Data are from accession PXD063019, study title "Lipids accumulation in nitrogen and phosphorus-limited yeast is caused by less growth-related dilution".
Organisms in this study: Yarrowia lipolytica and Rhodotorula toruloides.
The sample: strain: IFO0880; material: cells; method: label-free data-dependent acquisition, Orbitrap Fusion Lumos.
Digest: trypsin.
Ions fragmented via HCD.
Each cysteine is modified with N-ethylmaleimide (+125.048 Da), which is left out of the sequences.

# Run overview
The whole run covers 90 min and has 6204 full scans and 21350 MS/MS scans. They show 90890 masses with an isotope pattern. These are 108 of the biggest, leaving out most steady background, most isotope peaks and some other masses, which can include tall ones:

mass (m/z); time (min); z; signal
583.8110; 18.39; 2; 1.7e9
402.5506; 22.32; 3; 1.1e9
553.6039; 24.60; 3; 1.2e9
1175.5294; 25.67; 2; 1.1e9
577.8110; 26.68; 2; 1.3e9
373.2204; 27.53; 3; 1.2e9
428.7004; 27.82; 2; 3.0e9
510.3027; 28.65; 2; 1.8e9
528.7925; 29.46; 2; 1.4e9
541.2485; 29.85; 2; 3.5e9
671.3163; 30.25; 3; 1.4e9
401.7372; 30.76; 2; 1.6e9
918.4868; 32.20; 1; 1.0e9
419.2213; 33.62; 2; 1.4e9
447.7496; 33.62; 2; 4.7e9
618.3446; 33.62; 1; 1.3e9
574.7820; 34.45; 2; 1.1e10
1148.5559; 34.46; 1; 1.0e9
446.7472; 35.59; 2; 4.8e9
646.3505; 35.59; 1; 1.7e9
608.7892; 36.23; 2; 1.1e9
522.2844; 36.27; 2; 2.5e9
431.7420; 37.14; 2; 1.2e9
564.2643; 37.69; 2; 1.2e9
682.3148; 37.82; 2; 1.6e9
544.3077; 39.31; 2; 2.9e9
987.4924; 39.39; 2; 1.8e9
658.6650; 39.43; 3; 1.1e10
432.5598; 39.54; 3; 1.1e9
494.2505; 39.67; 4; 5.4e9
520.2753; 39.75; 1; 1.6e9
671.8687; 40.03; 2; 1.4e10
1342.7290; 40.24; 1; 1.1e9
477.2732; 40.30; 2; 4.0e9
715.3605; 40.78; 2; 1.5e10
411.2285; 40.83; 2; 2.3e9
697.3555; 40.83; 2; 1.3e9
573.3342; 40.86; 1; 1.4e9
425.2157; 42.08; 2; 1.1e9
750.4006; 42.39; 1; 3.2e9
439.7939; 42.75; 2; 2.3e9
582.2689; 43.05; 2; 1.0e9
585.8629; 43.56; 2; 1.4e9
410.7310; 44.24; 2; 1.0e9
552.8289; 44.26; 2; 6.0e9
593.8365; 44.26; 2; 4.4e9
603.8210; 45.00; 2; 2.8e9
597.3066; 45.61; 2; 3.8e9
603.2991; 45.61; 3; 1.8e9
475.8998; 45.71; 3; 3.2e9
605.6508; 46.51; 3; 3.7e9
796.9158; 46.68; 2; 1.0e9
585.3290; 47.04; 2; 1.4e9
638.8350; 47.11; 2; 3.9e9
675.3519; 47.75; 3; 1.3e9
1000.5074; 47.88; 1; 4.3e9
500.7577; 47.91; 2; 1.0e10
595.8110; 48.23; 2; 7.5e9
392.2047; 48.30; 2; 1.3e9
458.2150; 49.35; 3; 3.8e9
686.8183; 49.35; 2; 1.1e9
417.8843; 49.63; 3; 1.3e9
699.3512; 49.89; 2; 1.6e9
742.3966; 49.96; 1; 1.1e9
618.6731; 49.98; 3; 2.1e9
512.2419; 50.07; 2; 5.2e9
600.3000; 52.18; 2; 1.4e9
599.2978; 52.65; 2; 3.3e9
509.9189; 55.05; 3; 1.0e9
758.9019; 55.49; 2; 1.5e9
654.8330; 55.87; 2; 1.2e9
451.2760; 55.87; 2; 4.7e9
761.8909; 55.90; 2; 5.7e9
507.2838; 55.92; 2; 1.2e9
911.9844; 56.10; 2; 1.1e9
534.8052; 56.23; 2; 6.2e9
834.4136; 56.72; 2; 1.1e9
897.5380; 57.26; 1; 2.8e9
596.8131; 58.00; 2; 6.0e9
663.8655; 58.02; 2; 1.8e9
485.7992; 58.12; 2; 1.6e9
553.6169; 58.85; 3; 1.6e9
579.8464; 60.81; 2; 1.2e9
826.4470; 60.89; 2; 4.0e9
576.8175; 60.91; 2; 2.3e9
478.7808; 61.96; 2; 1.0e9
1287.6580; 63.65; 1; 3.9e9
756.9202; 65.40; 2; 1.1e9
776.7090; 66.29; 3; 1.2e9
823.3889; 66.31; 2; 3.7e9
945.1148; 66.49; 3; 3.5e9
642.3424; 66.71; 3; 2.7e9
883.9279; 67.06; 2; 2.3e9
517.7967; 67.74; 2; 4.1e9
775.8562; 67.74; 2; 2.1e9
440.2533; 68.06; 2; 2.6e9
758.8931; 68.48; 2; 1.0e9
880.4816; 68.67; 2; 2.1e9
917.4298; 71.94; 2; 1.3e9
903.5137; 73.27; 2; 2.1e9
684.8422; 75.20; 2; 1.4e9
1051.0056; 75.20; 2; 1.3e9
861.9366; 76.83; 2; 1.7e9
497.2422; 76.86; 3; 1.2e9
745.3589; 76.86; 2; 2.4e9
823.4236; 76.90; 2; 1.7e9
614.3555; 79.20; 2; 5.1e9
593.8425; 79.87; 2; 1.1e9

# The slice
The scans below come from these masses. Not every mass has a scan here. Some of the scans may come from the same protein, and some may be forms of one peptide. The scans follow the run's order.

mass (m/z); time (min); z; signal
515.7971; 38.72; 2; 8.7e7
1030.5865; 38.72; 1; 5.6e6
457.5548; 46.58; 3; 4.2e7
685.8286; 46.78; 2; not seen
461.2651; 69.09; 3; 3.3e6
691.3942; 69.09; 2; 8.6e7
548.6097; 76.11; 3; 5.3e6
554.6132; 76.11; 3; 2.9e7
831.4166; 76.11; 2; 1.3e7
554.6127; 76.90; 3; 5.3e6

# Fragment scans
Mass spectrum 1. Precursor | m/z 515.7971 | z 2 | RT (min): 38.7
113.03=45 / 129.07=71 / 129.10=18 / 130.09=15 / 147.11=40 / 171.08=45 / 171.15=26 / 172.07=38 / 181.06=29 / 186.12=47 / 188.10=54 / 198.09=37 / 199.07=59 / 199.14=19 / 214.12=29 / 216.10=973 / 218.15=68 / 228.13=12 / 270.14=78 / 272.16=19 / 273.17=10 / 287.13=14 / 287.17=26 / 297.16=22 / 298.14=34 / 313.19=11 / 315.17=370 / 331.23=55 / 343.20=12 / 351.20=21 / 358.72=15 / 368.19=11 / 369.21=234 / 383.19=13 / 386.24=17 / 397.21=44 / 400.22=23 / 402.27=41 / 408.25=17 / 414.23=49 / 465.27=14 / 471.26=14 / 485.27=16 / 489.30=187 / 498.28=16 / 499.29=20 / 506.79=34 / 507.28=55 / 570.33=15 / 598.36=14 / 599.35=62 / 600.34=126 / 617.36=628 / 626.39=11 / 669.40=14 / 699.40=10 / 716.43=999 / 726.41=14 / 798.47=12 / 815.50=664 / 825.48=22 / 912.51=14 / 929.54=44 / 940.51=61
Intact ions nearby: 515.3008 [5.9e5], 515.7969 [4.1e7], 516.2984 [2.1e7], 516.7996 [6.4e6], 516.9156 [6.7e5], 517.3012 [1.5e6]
Identified fragments:
* 147.11 = y(1) +K
* 218.15 = y(2) +A
* 331.23 = y(3) +L
* 402.27 = y(4) +A
* 489.30 = y(5) +S
* 617.36 = y(6) +Q
* 716.43 = y(7) +V
* 358.72 = y(7) 2+
* 815.50 = y(8) +V
* 408.25 = y(8) 2+
* 929.54 = y(9) +N
* 465.27 = y(9) 2+
* 216.10 = b(2) +TN
* 315.17 = b(3) +V
* 414.23 = b(4) +V
* 129.10 = y(1)-H2O
* 130.09 = y(1)-NH3
* 599.35 = y(6)-H2O
* 600.34 = y(6)-NH3
* 699.40 = y(7)-NH3
* 798.47 = y(8)-NH3
* 912.51 = y(9)-NH3
* 198.09 = b(2)-H2O
* 199.07 = b(2)-NH3
* 297.16 = b(3)-H2O
* 298.14 = b(3)-NH3
* 397.21 = b(4)-NH3
* 188.10 = a(2)
* 287.17 = a(3)
* 386.24 = a(4)
* 506.79 = p-H2O 2+
* 507.28 = p-NH3 2+
* 171.15 = int VV-CO
* 186.12 = int NV-CO
* 199.14 = int VV
* 214.12 = int NV
* 228.13 = int VQ
* 287.13 = int QSA
* 313.19 = int NVV
* 343.20 = int SALA
* 400.22 = int QSAL
Call: TNVVQSALAK
How sure: 99%
Next best: none in contention
Protein: BY PROTMAP: gi|472580420|gb|EMS18224.1| inositol/phosphatidylinositol phosphatase [Rhodosporidium toruloides NP11] gi|647403672|emb|CDR49756.1| RHTO0S32e00188g1_1 [Rhodosporidium toruloides] (FGENESH: predicted gene_16.26, A0A0K3CND0)

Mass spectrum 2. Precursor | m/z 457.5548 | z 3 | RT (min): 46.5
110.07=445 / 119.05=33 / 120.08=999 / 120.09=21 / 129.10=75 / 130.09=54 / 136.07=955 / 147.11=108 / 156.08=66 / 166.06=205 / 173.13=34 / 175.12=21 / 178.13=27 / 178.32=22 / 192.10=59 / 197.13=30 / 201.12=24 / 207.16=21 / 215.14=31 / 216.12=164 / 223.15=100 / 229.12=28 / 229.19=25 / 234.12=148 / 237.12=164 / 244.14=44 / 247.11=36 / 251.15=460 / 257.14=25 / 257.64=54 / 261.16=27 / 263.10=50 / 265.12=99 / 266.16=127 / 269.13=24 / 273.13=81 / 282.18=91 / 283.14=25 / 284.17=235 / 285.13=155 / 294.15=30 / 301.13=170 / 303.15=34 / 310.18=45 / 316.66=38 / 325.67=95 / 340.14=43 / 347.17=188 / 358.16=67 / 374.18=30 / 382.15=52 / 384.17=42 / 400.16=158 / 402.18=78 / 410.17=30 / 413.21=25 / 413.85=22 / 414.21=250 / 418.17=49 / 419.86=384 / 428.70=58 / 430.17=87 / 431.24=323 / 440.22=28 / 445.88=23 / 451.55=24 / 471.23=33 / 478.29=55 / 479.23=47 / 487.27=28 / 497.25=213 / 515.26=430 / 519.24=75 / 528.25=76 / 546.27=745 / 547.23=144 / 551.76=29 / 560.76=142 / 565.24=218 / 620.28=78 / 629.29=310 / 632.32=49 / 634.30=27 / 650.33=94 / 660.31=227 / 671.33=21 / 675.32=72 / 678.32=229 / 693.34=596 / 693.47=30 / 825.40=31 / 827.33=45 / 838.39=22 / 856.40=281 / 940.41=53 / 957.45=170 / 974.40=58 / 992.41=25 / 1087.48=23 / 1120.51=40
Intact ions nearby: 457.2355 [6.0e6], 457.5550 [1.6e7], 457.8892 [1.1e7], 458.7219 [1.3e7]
Identified fragments:
* 147.11 = y(1) +K
* 284.17 = y(2) +H
* 431.24 = y(3) +F
* 216.12 = y(3) 2+
* 546.27 = y(4) +D
* 693.34 = y(5) +F
* 347.17 = y(5) 2+
* 856.40 = y(6) +Y
* 428.70 = y(6) 2+
* 957.45 = y(7) +T
* 479.23 = y(7) 2+
* 1120.51 = y(8) +Y
* 560.76 = y(8) 2+
* 629.29 = y(9) 2+ +H
* 419.86 = y(9) 3+
* 251.15 = b(2) +IH
* 414.21 = b(3) +Y
* 515.26 = b(4) +T
* 678.32 = b(5) +Y
* 825.40 = b(6) +F
* 940.41 = b(7) +D
* 1087.48 = b(8) +F
* 129.10 = y(1)-H2O
* 130.09 = y(1)-NH3
* 266.16 = y(2)-H2O
* 528.25 = y(4)-H2O
* 675.32 = y(5)-H2O
* 838.39 = y(6)-H2O
* 551.76 = y(8)-H2O 2+
* 620.28 = y(9)-H2O 2+
* 497.25 = b(4)-H2O
* 660.31 = b(5)-H2O
* 223.15 = a(2)
* 487.27 = a(4)
* 650.33 = a(5)
* 451.55 = p-H2O 3+
* 237.12 = int YT-CO
* 247.11 = int YT-H2O
* 257.14 = int FH-CO
* 263.10 = int FD
* 265.12 = int YT
* 273.13 = int HY-CO
* 285.13 = int FH
* 301.13 = int HY
* 384.17 = int HYT-H2O
* 400.16 = int DFH
* 402.18 = int HYT
* 410.17 = int FDF
* 547.23 = int FDFH
* 565.24 = int HYTY
* 110.07 = imm. H
* 120.08 = imm. F
* 136.07 = imm. Y
Call: IHYTYFDFHK
How sure: 99%
Next best: none in contention
Protein: BY PROTMAP: gi|472580420|gb|EMS18224.1| inositol/phosphatidylinositol phosphatase [Rhodosporidium toruloides NP11] gi|647403672|emb|CDR49756.1| RHTO0S32e00188g1_1 [Rhodosporidium toruloides] (FGENESH: predicted gene_16.26, A0A0K3CND0)

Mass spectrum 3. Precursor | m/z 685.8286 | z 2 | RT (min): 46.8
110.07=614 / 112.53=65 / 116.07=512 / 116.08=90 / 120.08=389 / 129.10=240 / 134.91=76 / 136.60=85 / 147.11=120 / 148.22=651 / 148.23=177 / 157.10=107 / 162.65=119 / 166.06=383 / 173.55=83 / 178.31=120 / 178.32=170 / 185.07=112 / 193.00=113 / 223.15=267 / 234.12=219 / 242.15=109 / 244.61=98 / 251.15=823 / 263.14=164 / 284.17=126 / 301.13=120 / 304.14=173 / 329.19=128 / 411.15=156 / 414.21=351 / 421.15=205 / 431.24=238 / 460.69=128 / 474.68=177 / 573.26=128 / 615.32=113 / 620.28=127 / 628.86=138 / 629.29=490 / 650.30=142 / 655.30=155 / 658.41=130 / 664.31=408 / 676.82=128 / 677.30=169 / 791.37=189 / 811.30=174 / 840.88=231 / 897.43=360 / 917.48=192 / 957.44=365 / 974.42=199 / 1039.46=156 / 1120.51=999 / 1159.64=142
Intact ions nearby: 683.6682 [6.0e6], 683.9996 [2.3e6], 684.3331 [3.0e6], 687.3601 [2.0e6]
Same neutral mass as scan 2, at another charge and at about the same time. Recurring here: that scan's b(2), b(3), y(1), y(2), y(3), y(7), y(8) and y(9) 2+.
Identified fragments:
* 147.11 = y(1) +K
* 284.17 = y(2) +H
* 431.24 = y(3) +F
* 957.44 = y(7)
* 1120.51 = y(8) +Y
* 629.29 = y(9) 2+ +H
* 251.15 = b(2) +IH
* 414.21 = b(3) +Y
* 129.10 = y(1)-H2O
* 620.28 = y(9)-H2O 2+
* 223.15 = a(2)
* 676.82 = p-H2O 2+
* 110.07 = imm. H
* 120.08 = imm. F
Call: IHYTYFDFHK
How sure: 99%
Next best: none in contention
Protein: BY PROTMAP: gi|472580420|gb|EMS18224.1| inositol/phosphatidylinositol phosphatase [Rhodosporidium toruloides NP11] gi|647403672|emb|CDR49756.1| RHTO0S32e00188g1_1 [Rhodosporidium toruloides] (FGENESH: predicted gene_16.26, A0A0K3CND0)

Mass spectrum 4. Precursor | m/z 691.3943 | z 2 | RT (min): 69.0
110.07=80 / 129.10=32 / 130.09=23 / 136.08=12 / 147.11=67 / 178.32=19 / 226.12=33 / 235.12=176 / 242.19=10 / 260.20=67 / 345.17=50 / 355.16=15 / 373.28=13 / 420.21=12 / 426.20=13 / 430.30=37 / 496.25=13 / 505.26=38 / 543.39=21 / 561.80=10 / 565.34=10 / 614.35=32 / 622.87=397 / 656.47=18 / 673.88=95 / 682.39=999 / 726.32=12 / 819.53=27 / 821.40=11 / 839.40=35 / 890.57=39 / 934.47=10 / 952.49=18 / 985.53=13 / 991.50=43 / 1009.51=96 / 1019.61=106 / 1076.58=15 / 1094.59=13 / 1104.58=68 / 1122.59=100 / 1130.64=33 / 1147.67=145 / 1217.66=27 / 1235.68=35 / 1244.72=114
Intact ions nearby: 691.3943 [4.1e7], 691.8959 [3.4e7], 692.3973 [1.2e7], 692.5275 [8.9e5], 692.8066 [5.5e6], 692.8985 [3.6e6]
Identified fragments:
* 147.11 = y(1) +K
* 260.20 = y(2) +I
* 373.28 = y(3) +L
* 430.30 = y(4) +G
* 543.39 = y(5) +L
* 656.47 = y(6) +L
* 819.53 = y(7) +Y
* 890.57 = y(8) +A
* 1019.61 = y(9) +E
* 1147.67 = y(10) +Q
* 1244.72 = y(11) +P
* 622.87 = y(11) 2+
* 235.12 = b(2) +HP
* 726.32 = b(6)
* 839.40 = b(7) +L
* 420.21 = b(7) 2+
* 952.49 = b(8) +L
* 1009.51 = b(9) +G
* 505.26 = b(9) 2+
* 1122.59 = b(10) +L
* 561.80 = b(10) 2+
* 1235.68 = b(11) +I
* 129.10 = y(1)-H2O
* 130.09 = y(1)-NH3
* 242.19 = y(2)-H2O
* 1130.64 = y(10)-NH3
* 565.34 = y(10)-H2O 2+
* 614.35 = y(11)-NH3 2+
* 345.17 = b(3)-H2O
* 934.47 = b(8)-H2O
* 991.50 = b(9)-H2O
* 496.25 = b(9)-H2O 2+
* 1104.58 = b(10)-H2O
* 1217.66 = b(11)-H2O
* 682.39 = p-H2O 2+
* 226.12 = int PQ
* 355.16 = int PQE
* 426.20 = int PQEA
* 110.07 = imm. H
* 136.08 = imm. Y
Call: HPQEAYLLGLIK
How sure: 99%
Next best: none in contention
Protein: BY PROTMAP: gi|472580420|gb|EMS18224.1| inositol/phosphatidylinositol phosphatase [Rhodosporidium toruloides NP11] gi|647403672|emb|CDR49756.1| RHTO0S32e00188g1_1 [Rhodosporidium toruloides] (FGENESH: predicted gene_16.26, A0A0K3CND0)

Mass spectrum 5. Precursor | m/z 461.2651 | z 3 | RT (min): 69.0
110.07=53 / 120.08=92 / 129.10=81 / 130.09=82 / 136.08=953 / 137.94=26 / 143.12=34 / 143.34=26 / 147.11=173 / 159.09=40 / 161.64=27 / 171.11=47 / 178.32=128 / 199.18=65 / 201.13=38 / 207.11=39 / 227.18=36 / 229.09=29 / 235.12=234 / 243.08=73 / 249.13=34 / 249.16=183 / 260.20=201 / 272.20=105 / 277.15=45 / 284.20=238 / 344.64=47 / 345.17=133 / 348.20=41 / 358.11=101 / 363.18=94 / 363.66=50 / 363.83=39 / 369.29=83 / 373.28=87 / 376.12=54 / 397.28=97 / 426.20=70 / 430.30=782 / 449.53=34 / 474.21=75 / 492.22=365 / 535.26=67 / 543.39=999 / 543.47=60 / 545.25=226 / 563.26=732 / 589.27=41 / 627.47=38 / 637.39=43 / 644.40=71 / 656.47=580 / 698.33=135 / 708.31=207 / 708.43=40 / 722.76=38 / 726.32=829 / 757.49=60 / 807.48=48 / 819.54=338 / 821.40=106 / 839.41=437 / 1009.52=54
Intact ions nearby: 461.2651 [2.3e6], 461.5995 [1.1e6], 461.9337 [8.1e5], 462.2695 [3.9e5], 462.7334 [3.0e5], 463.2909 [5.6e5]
The same neutral mass as scan 4, in a different charge state and at about the same time. Recurring here: scan 4's b(9), y(1), y(2), y(3), y(4), y(5), y(6) and y(7).
Identified fragments:
* 147.11 = y(1) +K
* 260.20 = y(2) +I
* 373.28 = y(3) +L
* 430.30 = y(4) +G
* 543.39 = y(5) +L
* 272.20 = y(5) 2+
* 656.47 = y(6) +L
* 819.54 = y(7) +Y
* 235.12 = b(2) +HP
* 363.18 = b(3) +Q
* 492.22 = b(4) +E
* 563.26 = b(5) +A
* 726.32 = b(6) +Y
* 363.66 = b(6) 2+
* 839.41 = b(7) +L
* 1009.52 = b(9) +LG
* 129.10 = y(1)-H2O
* 130.09 = y(1)-NH3
* 345.17 = b(3)-H2O
* 474.21 = b(4)-H2O
* 545.25 = b(5)-H2O
* 708.31 = b(6)-H2O
* 821.40 = b(7)-H2O
* 535.26 = a(5)
* 698.33 = a(6)
* 143.12 = int LG-CO
* 171.11 = int LG
* 199.18 = int LL-CO
* 227.18 = int LL
* 249.16 = int YL-CO
* 277.15 = int YL
* 284.20 = int LLG
* 397.28 = int LLGL
* 426.20 = int PQEA
* 110.07 = imm. H
* 136.08 = imm. Y
Call: HPQEAYLLGLIK
How sure: 99%
Next best: none in contention
Protein: BY PROTMAP: gi|472580420|gb|EMS18224.1| inositol/phosphatidylinositol phosphatase [Rhodosporidium toruloides NP11] gi|647403672|emb|CDR49756.1| RHTO0S32e00188g1_1 [Rhodosporidium toruloides] (FGENESH: predicted gene_16.26, A0A0K3CND0)

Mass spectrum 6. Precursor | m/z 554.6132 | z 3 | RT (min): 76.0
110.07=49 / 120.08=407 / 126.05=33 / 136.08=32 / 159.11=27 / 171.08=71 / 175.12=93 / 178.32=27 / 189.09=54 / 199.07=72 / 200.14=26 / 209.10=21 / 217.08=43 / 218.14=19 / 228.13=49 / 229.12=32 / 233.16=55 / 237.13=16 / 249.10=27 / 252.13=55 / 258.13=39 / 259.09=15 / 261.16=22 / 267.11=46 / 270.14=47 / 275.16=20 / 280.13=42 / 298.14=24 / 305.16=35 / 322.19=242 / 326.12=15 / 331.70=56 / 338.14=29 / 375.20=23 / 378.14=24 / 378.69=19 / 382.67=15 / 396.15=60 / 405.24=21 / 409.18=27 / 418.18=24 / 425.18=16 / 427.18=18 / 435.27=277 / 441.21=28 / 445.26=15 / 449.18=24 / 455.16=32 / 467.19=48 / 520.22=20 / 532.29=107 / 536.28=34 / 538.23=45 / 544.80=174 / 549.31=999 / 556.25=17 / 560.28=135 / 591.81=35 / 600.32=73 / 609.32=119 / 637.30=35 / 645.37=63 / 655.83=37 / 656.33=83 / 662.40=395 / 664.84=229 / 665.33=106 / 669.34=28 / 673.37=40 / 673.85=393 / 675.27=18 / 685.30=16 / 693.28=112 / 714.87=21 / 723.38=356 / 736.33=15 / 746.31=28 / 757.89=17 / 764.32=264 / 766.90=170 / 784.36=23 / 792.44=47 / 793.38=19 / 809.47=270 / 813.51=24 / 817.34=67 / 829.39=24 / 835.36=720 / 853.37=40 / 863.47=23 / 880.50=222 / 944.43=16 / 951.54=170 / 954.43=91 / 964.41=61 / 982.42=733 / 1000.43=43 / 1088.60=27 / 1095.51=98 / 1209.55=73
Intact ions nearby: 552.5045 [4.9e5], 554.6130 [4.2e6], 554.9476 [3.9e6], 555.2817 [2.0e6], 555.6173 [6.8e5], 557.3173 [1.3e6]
Identified fragments:
* 175.12 = y(1) +R
* 322.19 = y(2) +F
* 435.27 = y(3) +L
* 218.14 = y(3) 2+
* 549.31 = y(4) +N
* 275.16 = y(4) 2+
* 662.40 = y(5) +L
* 331.70 = y(5) 2+
* 809.47 = y(6) +F
* 405.24 = y(6) 2+
* 880.50 = y(7) +A
* 951.54 = y(8) +A
* 1088.60 = y(9) +H
* 544.80 = y(9) 2+
* 609.32 = y(10) 2+ +E
* 673.85 = y(11) 2+ +E
* 723.38 = y(12) 2+ +V
* 766.90 = y(13) 2+ +S
* 217.08 = b(2) +ES
* 853.37 = b(8)
* 427.18 = b(8) 2+
* 1000.43 = b(9) +F
* 305.16 = y(2)-NH3
* 532.29 = y(4)-NH3
* 645.37 = y(5)-NH3
* 792.44 = y(6)-NH3
* 863.47 = y(7)-NH3
* 600.32 = y(10)-H2O 2+
* 664.84 = y(11)-H2O 2+
* 665.33 = y(11)-NH3 2+
* 714.87 = y(12)-NH3 2+
* 757.89 = y(13)-H2O 2+
* 199.07 = b(2)-H2O
* 298.14 = b(3)-H2O
* 693.28 = b(6)-H2O
* 764.32 = b(7)-H2O
* 382.67 = b(7)-H2O 2+
* 835.36 = b(8)-H2O
* 418.18 = b(8)-H2O 2+
* 982.42 = b(9)-H2O
* 1095.51 = b(10)-H2O
* 1209.55 = b(11)-H2O
* 189.09 = a(2)
* 200.14 = int LN-CO
* 209.10 = int HA
* 228.13 = int LN
* 229.12 = int VE
* 233.16 = int FL-CO
* 249.10 = int EH-H2O
* 259.09 = int EE
* 261.16 = int FL
* 267.11 = int EH
* 338.14 = int EHA
* 375.20 = int FLN
* 378.14 = int EEH-H2O
* 396.15 = int EEH
* 409.18 = int EHAA
* 467.19 = int EEHA
* 110.07 = imm. H
* 120.08 = imm. F
Call: ESVEEHAAFLNLFR
How sure: 99%
Next best: none in contention
Protein: BY PROTMAP: gi|472580420|gb|EMS18224.1| inositol/phosphatidylinositol phosphatase [Rhodosporidium toruloides NP11] gi|647403672|emb|CDR49756.1| RHTO0S32e00188g1_1 [Rhodosporidium toruloides] (FGENESH: predicted gene_16.26, A0A0K3CND0)

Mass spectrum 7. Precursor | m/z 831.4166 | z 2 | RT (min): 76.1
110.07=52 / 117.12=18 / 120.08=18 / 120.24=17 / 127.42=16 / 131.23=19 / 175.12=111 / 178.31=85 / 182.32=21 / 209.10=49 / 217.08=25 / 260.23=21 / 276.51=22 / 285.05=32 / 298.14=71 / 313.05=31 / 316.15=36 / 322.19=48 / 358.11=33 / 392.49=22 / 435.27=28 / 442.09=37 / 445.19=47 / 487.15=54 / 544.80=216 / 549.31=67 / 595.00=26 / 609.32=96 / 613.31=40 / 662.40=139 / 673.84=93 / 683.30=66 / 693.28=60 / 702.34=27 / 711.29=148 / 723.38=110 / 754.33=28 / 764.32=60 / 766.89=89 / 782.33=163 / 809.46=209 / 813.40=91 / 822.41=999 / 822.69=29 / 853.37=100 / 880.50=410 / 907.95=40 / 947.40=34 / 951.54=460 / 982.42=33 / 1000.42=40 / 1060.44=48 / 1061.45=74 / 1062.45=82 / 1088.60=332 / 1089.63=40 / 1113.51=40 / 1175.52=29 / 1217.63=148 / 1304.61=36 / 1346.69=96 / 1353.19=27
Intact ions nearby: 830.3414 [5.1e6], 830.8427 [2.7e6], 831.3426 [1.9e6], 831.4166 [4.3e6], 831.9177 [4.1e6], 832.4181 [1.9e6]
The same neutral mass as scan 6, at another charge and at about the same time. Shared peaks include scan 6's y(7), y(8), y(9), y(9) 2+, y(10) 2+, y(11) 2+, y(12) 2+ and y(13) 2+.
Identified fragments:
* 175.12 = y(1) +R
* 322.19 = y(2) +F
* 435.27 = y(3) +L
* 549.31 = y(4) +N
* 662.40 = y(5) +L
* 809.46 = y(6) +F
* 880.50 = y(7) +A
* 951.54 = y(8) +A
* 1088.60 = y(9) +H
* 544.80 = y(9) 2+
* 1217.63 = y(10) +E
* 609.32 = y(10) 2+
* 1346.69 = y(11) +E
* 673.84 = y(11) 2+
* 723.38 = y(12) 2+ +V
* 766.89 = y(13) 2+ +S
* 217.08 = b(2) +ES
* 316.15 = b(3) +V
* 445.19 = b(4) +E
* 711.29 = b(6) +EH
* 782.33 = b(7) +A
* 853.37 = b(8) +A
* 1113.51 = b(10) +FL
* 298.14 = b(3)-H2O
* 693.28 = b(6)-H2O
* 764.32 = b(7)-H2O
* 982.42 = b(9)-H2O
* 683.30 = a(6)
* 822.41 = p-H2O 2+
* 209.10 = int HA
* 110.07 = imm. H
* 120.08 = imm. F
Call: ESVEEHAAFLNLFR
How sure: 99%
Next best: none in contention
Protein: BY PROTMAP: gi|472580420|gb|EMS18224.1| inositol/phosphatidylinositol phosphatase [Rhodosporidium toruloides NP11] gi|647403672|emb|CDR49756.1| RHTO0S32e00188g1_1 [Rhodosporidium toruloides] (FGENESH: predicted gene_16.26, A0A0K3CND0)

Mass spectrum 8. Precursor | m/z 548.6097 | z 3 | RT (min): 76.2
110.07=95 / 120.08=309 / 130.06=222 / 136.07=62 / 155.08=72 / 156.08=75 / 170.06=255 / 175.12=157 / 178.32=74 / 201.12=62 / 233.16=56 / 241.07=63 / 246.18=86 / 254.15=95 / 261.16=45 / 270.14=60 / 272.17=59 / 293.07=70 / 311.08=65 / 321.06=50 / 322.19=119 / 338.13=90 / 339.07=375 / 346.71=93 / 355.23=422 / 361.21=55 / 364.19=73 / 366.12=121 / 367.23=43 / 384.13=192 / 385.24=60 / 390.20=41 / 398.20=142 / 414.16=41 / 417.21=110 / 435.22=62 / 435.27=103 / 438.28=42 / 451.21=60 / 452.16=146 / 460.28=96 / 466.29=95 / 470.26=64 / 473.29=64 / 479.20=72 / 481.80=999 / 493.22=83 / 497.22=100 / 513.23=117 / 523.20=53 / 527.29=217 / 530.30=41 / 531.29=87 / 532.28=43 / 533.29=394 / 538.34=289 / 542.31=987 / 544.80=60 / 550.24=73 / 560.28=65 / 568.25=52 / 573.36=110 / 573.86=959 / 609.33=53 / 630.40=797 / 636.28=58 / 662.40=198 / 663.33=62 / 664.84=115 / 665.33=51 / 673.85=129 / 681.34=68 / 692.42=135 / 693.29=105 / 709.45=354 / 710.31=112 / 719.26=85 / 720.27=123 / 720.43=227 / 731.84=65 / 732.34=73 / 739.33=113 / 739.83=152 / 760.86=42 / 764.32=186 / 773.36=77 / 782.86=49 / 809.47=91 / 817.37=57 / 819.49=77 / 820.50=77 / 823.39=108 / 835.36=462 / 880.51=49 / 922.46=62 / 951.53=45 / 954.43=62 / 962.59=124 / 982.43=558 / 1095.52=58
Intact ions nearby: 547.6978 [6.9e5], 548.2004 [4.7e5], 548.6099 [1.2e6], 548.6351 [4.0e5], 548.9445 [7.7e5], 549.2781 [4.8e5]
Relative to scan 6, this peptide measures about 18.01 Da lighter. Shared peaks include scan 6's y(3), y(5), y(6), y(7), y(8), y(9) 2+, y(10) 2+ and y(11) 2+. Moved by the same mass: that scan's b(8) to 835.36, b(9) to 982.43.
Identified fragments:
* 175.12 = y(1) +R
* 322.19 = y(2) +F
* 435.27 = y(3) +L
* 662.40 = y(5) +LN
* 809.47 = y(6) +F
* 880.51 = y(7) +A
* 951.53 = y(8) +A
* 544.80 = y(9) 2+ +H
* 609.33 = y(10) 2+ +E
* 673.85 = y(11) 2+ +E
* 693.29 = b(6)
* 764.32 = b(7) +A
* 835.36 = b(8) +A
* 982.43 = b(9) +F
* 1095.52 = b(10) +L
* 532.28 = y(4)-NH3
* 664.84 = y(11)-H2O 2+
* 665.33 = y(11)-NH3 2+
* 270.14 = a(3)
* 954.43 = a(9)
* 110.07 = imm. H
* 120.08 = imm. F
Call: (pyro)-ESVEEHAAFLNLFR
How sure: 70%
Next best: none in contention
Protein: BY PROTMAP: gi|472580420|gb|EMS18224.1| inositol/phosphatidylinositol phosphatase [Rhodosporidium toruloides NP11] gi|647403672|emb|CDR49756.1| RHTO0S32e00188g1_1 [Rhodosporidium toruloides] (FGENESH: predicted gene_16.26, A0A0K3CND0), if the peptide is right

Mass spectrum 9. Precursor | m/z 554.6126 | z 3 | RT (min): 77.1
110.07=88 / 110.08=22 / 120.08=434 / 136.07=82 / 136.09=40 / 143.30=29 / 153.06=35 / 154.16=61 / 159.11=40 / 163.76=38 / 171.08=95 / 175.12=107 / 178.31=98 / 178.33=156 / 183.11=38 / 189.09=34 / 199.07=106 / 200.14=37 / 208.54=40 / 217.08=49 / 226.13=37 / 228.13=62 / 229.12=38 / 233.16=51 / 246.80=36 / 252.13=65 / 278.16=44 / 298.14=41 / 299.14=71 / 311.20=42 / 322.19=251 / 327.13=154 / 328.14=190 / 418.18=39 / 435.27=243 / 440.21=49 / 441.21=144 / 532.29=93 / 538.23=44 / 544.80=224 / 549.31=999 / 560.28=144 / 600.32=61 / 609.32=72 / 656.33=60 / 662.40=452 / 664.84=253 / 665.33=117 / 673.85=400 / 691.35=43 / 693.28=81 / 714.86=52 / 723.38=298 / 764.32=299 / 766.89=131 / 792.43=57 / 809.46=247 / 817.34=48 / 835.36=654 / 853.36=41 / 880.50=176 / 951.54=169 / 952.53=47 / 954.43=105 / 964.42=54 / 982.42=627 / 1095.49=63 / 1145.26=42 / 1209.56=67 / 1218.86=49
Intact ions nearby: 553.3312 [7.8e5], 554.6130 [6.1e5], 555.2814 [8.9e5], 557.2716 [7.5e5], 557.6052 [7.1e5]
The same precursor as scan 6. Recurring here: that scan's y(6), y(7), y(8), y(9) 2+, y(10) 2+, y(11) 2+, y(12) 2+ and y(13) 2+.
Identified fragments:
* 175.12 = y(1) +R
* 322.19 = y(2) +F
* 435.27 = y(3) +L
* 549.31 = y(4) +N
* 662.40 = y(5) +L
* 809.46 = y(6) +F
* 880.50 = y(7) +A
* 951.54 = y(8) +A
* 544.80 = y(9) 2+ +H
* 609.32 = y(10) 2+ +E
* 673.85 = y(11) 2+ +E
* 723.38 = y(12) 2+ +V
* 766.89 = y(13) 2+ +S
* 217.08 = b(2) +ES
* 853.36 = b(8)
* 532.29 = y(4)-NH3
* 792.43 = y(6)-NH3
* 600.32 = y(10)-H2O 2+
* 664.84 = y(11)-H2O 2+
* 665.33 = y(11)-NH3 2+
* 714.86 = y(12)-NH3 2+
* 199.07 = b(2)-H2O
* 298.14 = b(3)-H2O
* 693.28 = b(6)-H2O
* 764.32 = b(7)-H2O
* 835.36 = b(8)-H2O
* 418.18 = b(8)-H2O 2+
* 982.42 = b(9)-H2O
* 1095.49 = b(10)-H2O
* 1209.56 = b(11)-H2O
* 189.09 = a(2)
* 200.14 = int LN-CO
* 228.13 = int LN
* 229.12 = int VE
* 110.07 = imm. H
* 120.08 = imm. F
Call: ESVEEHAAFLNLFR
How sure: 99%
Next best: none in contention
Protein: BY PROTMAP: gi|472580420|gb|EMS18224.1| inositol/phosphatidylinositol phosphatase [Rhodosporidium toruloides NP11] gi|647403672|emb|CDR49756.1| RHTO0S32e00188g1_1 [Rhodosporidium toruloides] (FGENESH: predicted gene_16.26, A0A0K3CND0)

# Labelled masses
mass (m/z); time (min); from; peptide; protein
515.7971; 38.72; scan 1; TNVVQSALAK; BY PROTMAP: gi|472580420|gb|EMS18224.1| inositol/phosphatidylinositol phosphatase [Rhodosporidium toruloides NP11] gi|647403672|emb|CDR49756.1| RHTO0S32e00188g1_1 [Rhodosporidium toruloides] (A0A0K3CND0)
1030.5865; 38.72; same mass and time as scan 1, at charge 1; TNVVQSALAK; BY PROTMAP: gi|472580420|gb|EMS18224.1| inositol/phosphatidylinositol phosphatase [Rhodosporidium toruloides NP11] gi|647403672|emb|CDR49756.1| RHTO0S32e00188g1_1 [Rhodosporidium toruloides] (A0A0K3CND0)
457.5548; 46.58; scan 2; IHYTYFDFHK; BY PROTMAP: gi|472580420|gb|EMS18224.1| inositol/phosphatidylinositol phosphatase [Rhodosporidium toruloides NP11] gi|647403672|emb|CDR49756.1| RHTO0S32e00188g1_1 [Rhodosporidium toruloides] (A0A0K3CND0)
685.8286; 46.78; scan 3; IHYTYFDFHK; BY PROTMAP: gi|472580420|gb|EMS18224.1| inositol/phosphatidylinositol phosphatase [Rhodosporidium toruloides NP11] gi|647403672|emb|CDR49756.1| RHTO0S32e00188g1_1 [Rhodosporidium toruloides] (A0A0K3CND0)
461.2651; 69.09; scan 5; HPQEAYLLGLIK; BY PROTMAP: gi|472580420|gb|EMS18224.1| inositol/phosphatidylinositol phosphatase [Rhodosporidium toruloides NP11] gi|647403672|emb|CDR49756.1| RHTO0S32e00188g1_1 [Rhodosporidium toruloides] (A0A0K3CND0)
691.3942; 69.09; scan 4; HPQEAYLLGLIK; BY PROTMAP: gi|472580420|gb|EMS18224.1| inositol/phosphatidylinositol phosphatase [Rhodosporidium toruloides NP11] gi|647403672|emb|CDR49756.1| RHTO0S32e00188g1_1 [Rhodosporidium toruloides] (A0A0K3CND0)
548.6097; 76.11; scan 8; (pyro)-ESVEEHAAFLNLFR (uncertain); BY PROTMAP: gi|472580420|gb|EMS18224.1| inositol/phosphatidylinositol phosphatase [Rhodosporidium toruloides NP11] gi|647403672|emb|CDR49756.1| RHTO0S32e00188g1_1 [Rhodosporidium toruloides] (A0A0K3CND0), if the peptide is right
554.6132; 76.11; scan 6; ESVEEHAAFLNLFR; BY PROTMAP: gi|472580420|gb|EMS18224.1| inositol/phosphatidylinositol phosphatase [Rhodosporidium toruloides NP11] gi|647403672|emb|CDR49756.1| RHTO0S32e00188g1_1 [Rhodosporidium toruloides] (A0A0K3CND0)
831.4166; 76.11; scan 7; ESVEEHAAFLNLFR; BY PROTMAP: gi|472580420|gb|EMS18224.1| inositol/phosphatidylinositol phosphatase [Rhodosporidium toruloides NP11] gi|647403672|emb|CDR49756.1| RHTO0S32e00188g1_1 [Rhodosporidium toruloides] (A0A0K3CND0)
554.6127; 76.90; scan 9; ESVEEHAAFLNLFR; BY PROTMAP: gi|472580420|gb|EMS18224.1| inositol/phosphatidylinositol phosphatase [Rhodosporidium toruloides NP11] gi|647403672|emb|CDR49756.1| RHTO0S32e00188g1_1 [Rhodosporidium toruloides] (A0A0K3CND0)

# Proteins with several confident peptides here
- Scans 1, 2, 3, 4, 5, 6, 7 and 9: 4 peptides of BY PROTMAP: gi|472580420|gb|EMS18224.1| inositol/phosphatidylinositol phosphatase [Rhodosporidium toruloides NP11] gi|647403672|emb|CDR49756.1| RHTO0S32e00188g1_1 [Rhodosporidium toruloides] (FGENESH: predicted gene_16.26, A0A0K3CND0). These scans cover residues 109-120, 349-358, 414-423 and 440-453 of its 658 residues. Scan 8 may belong here too.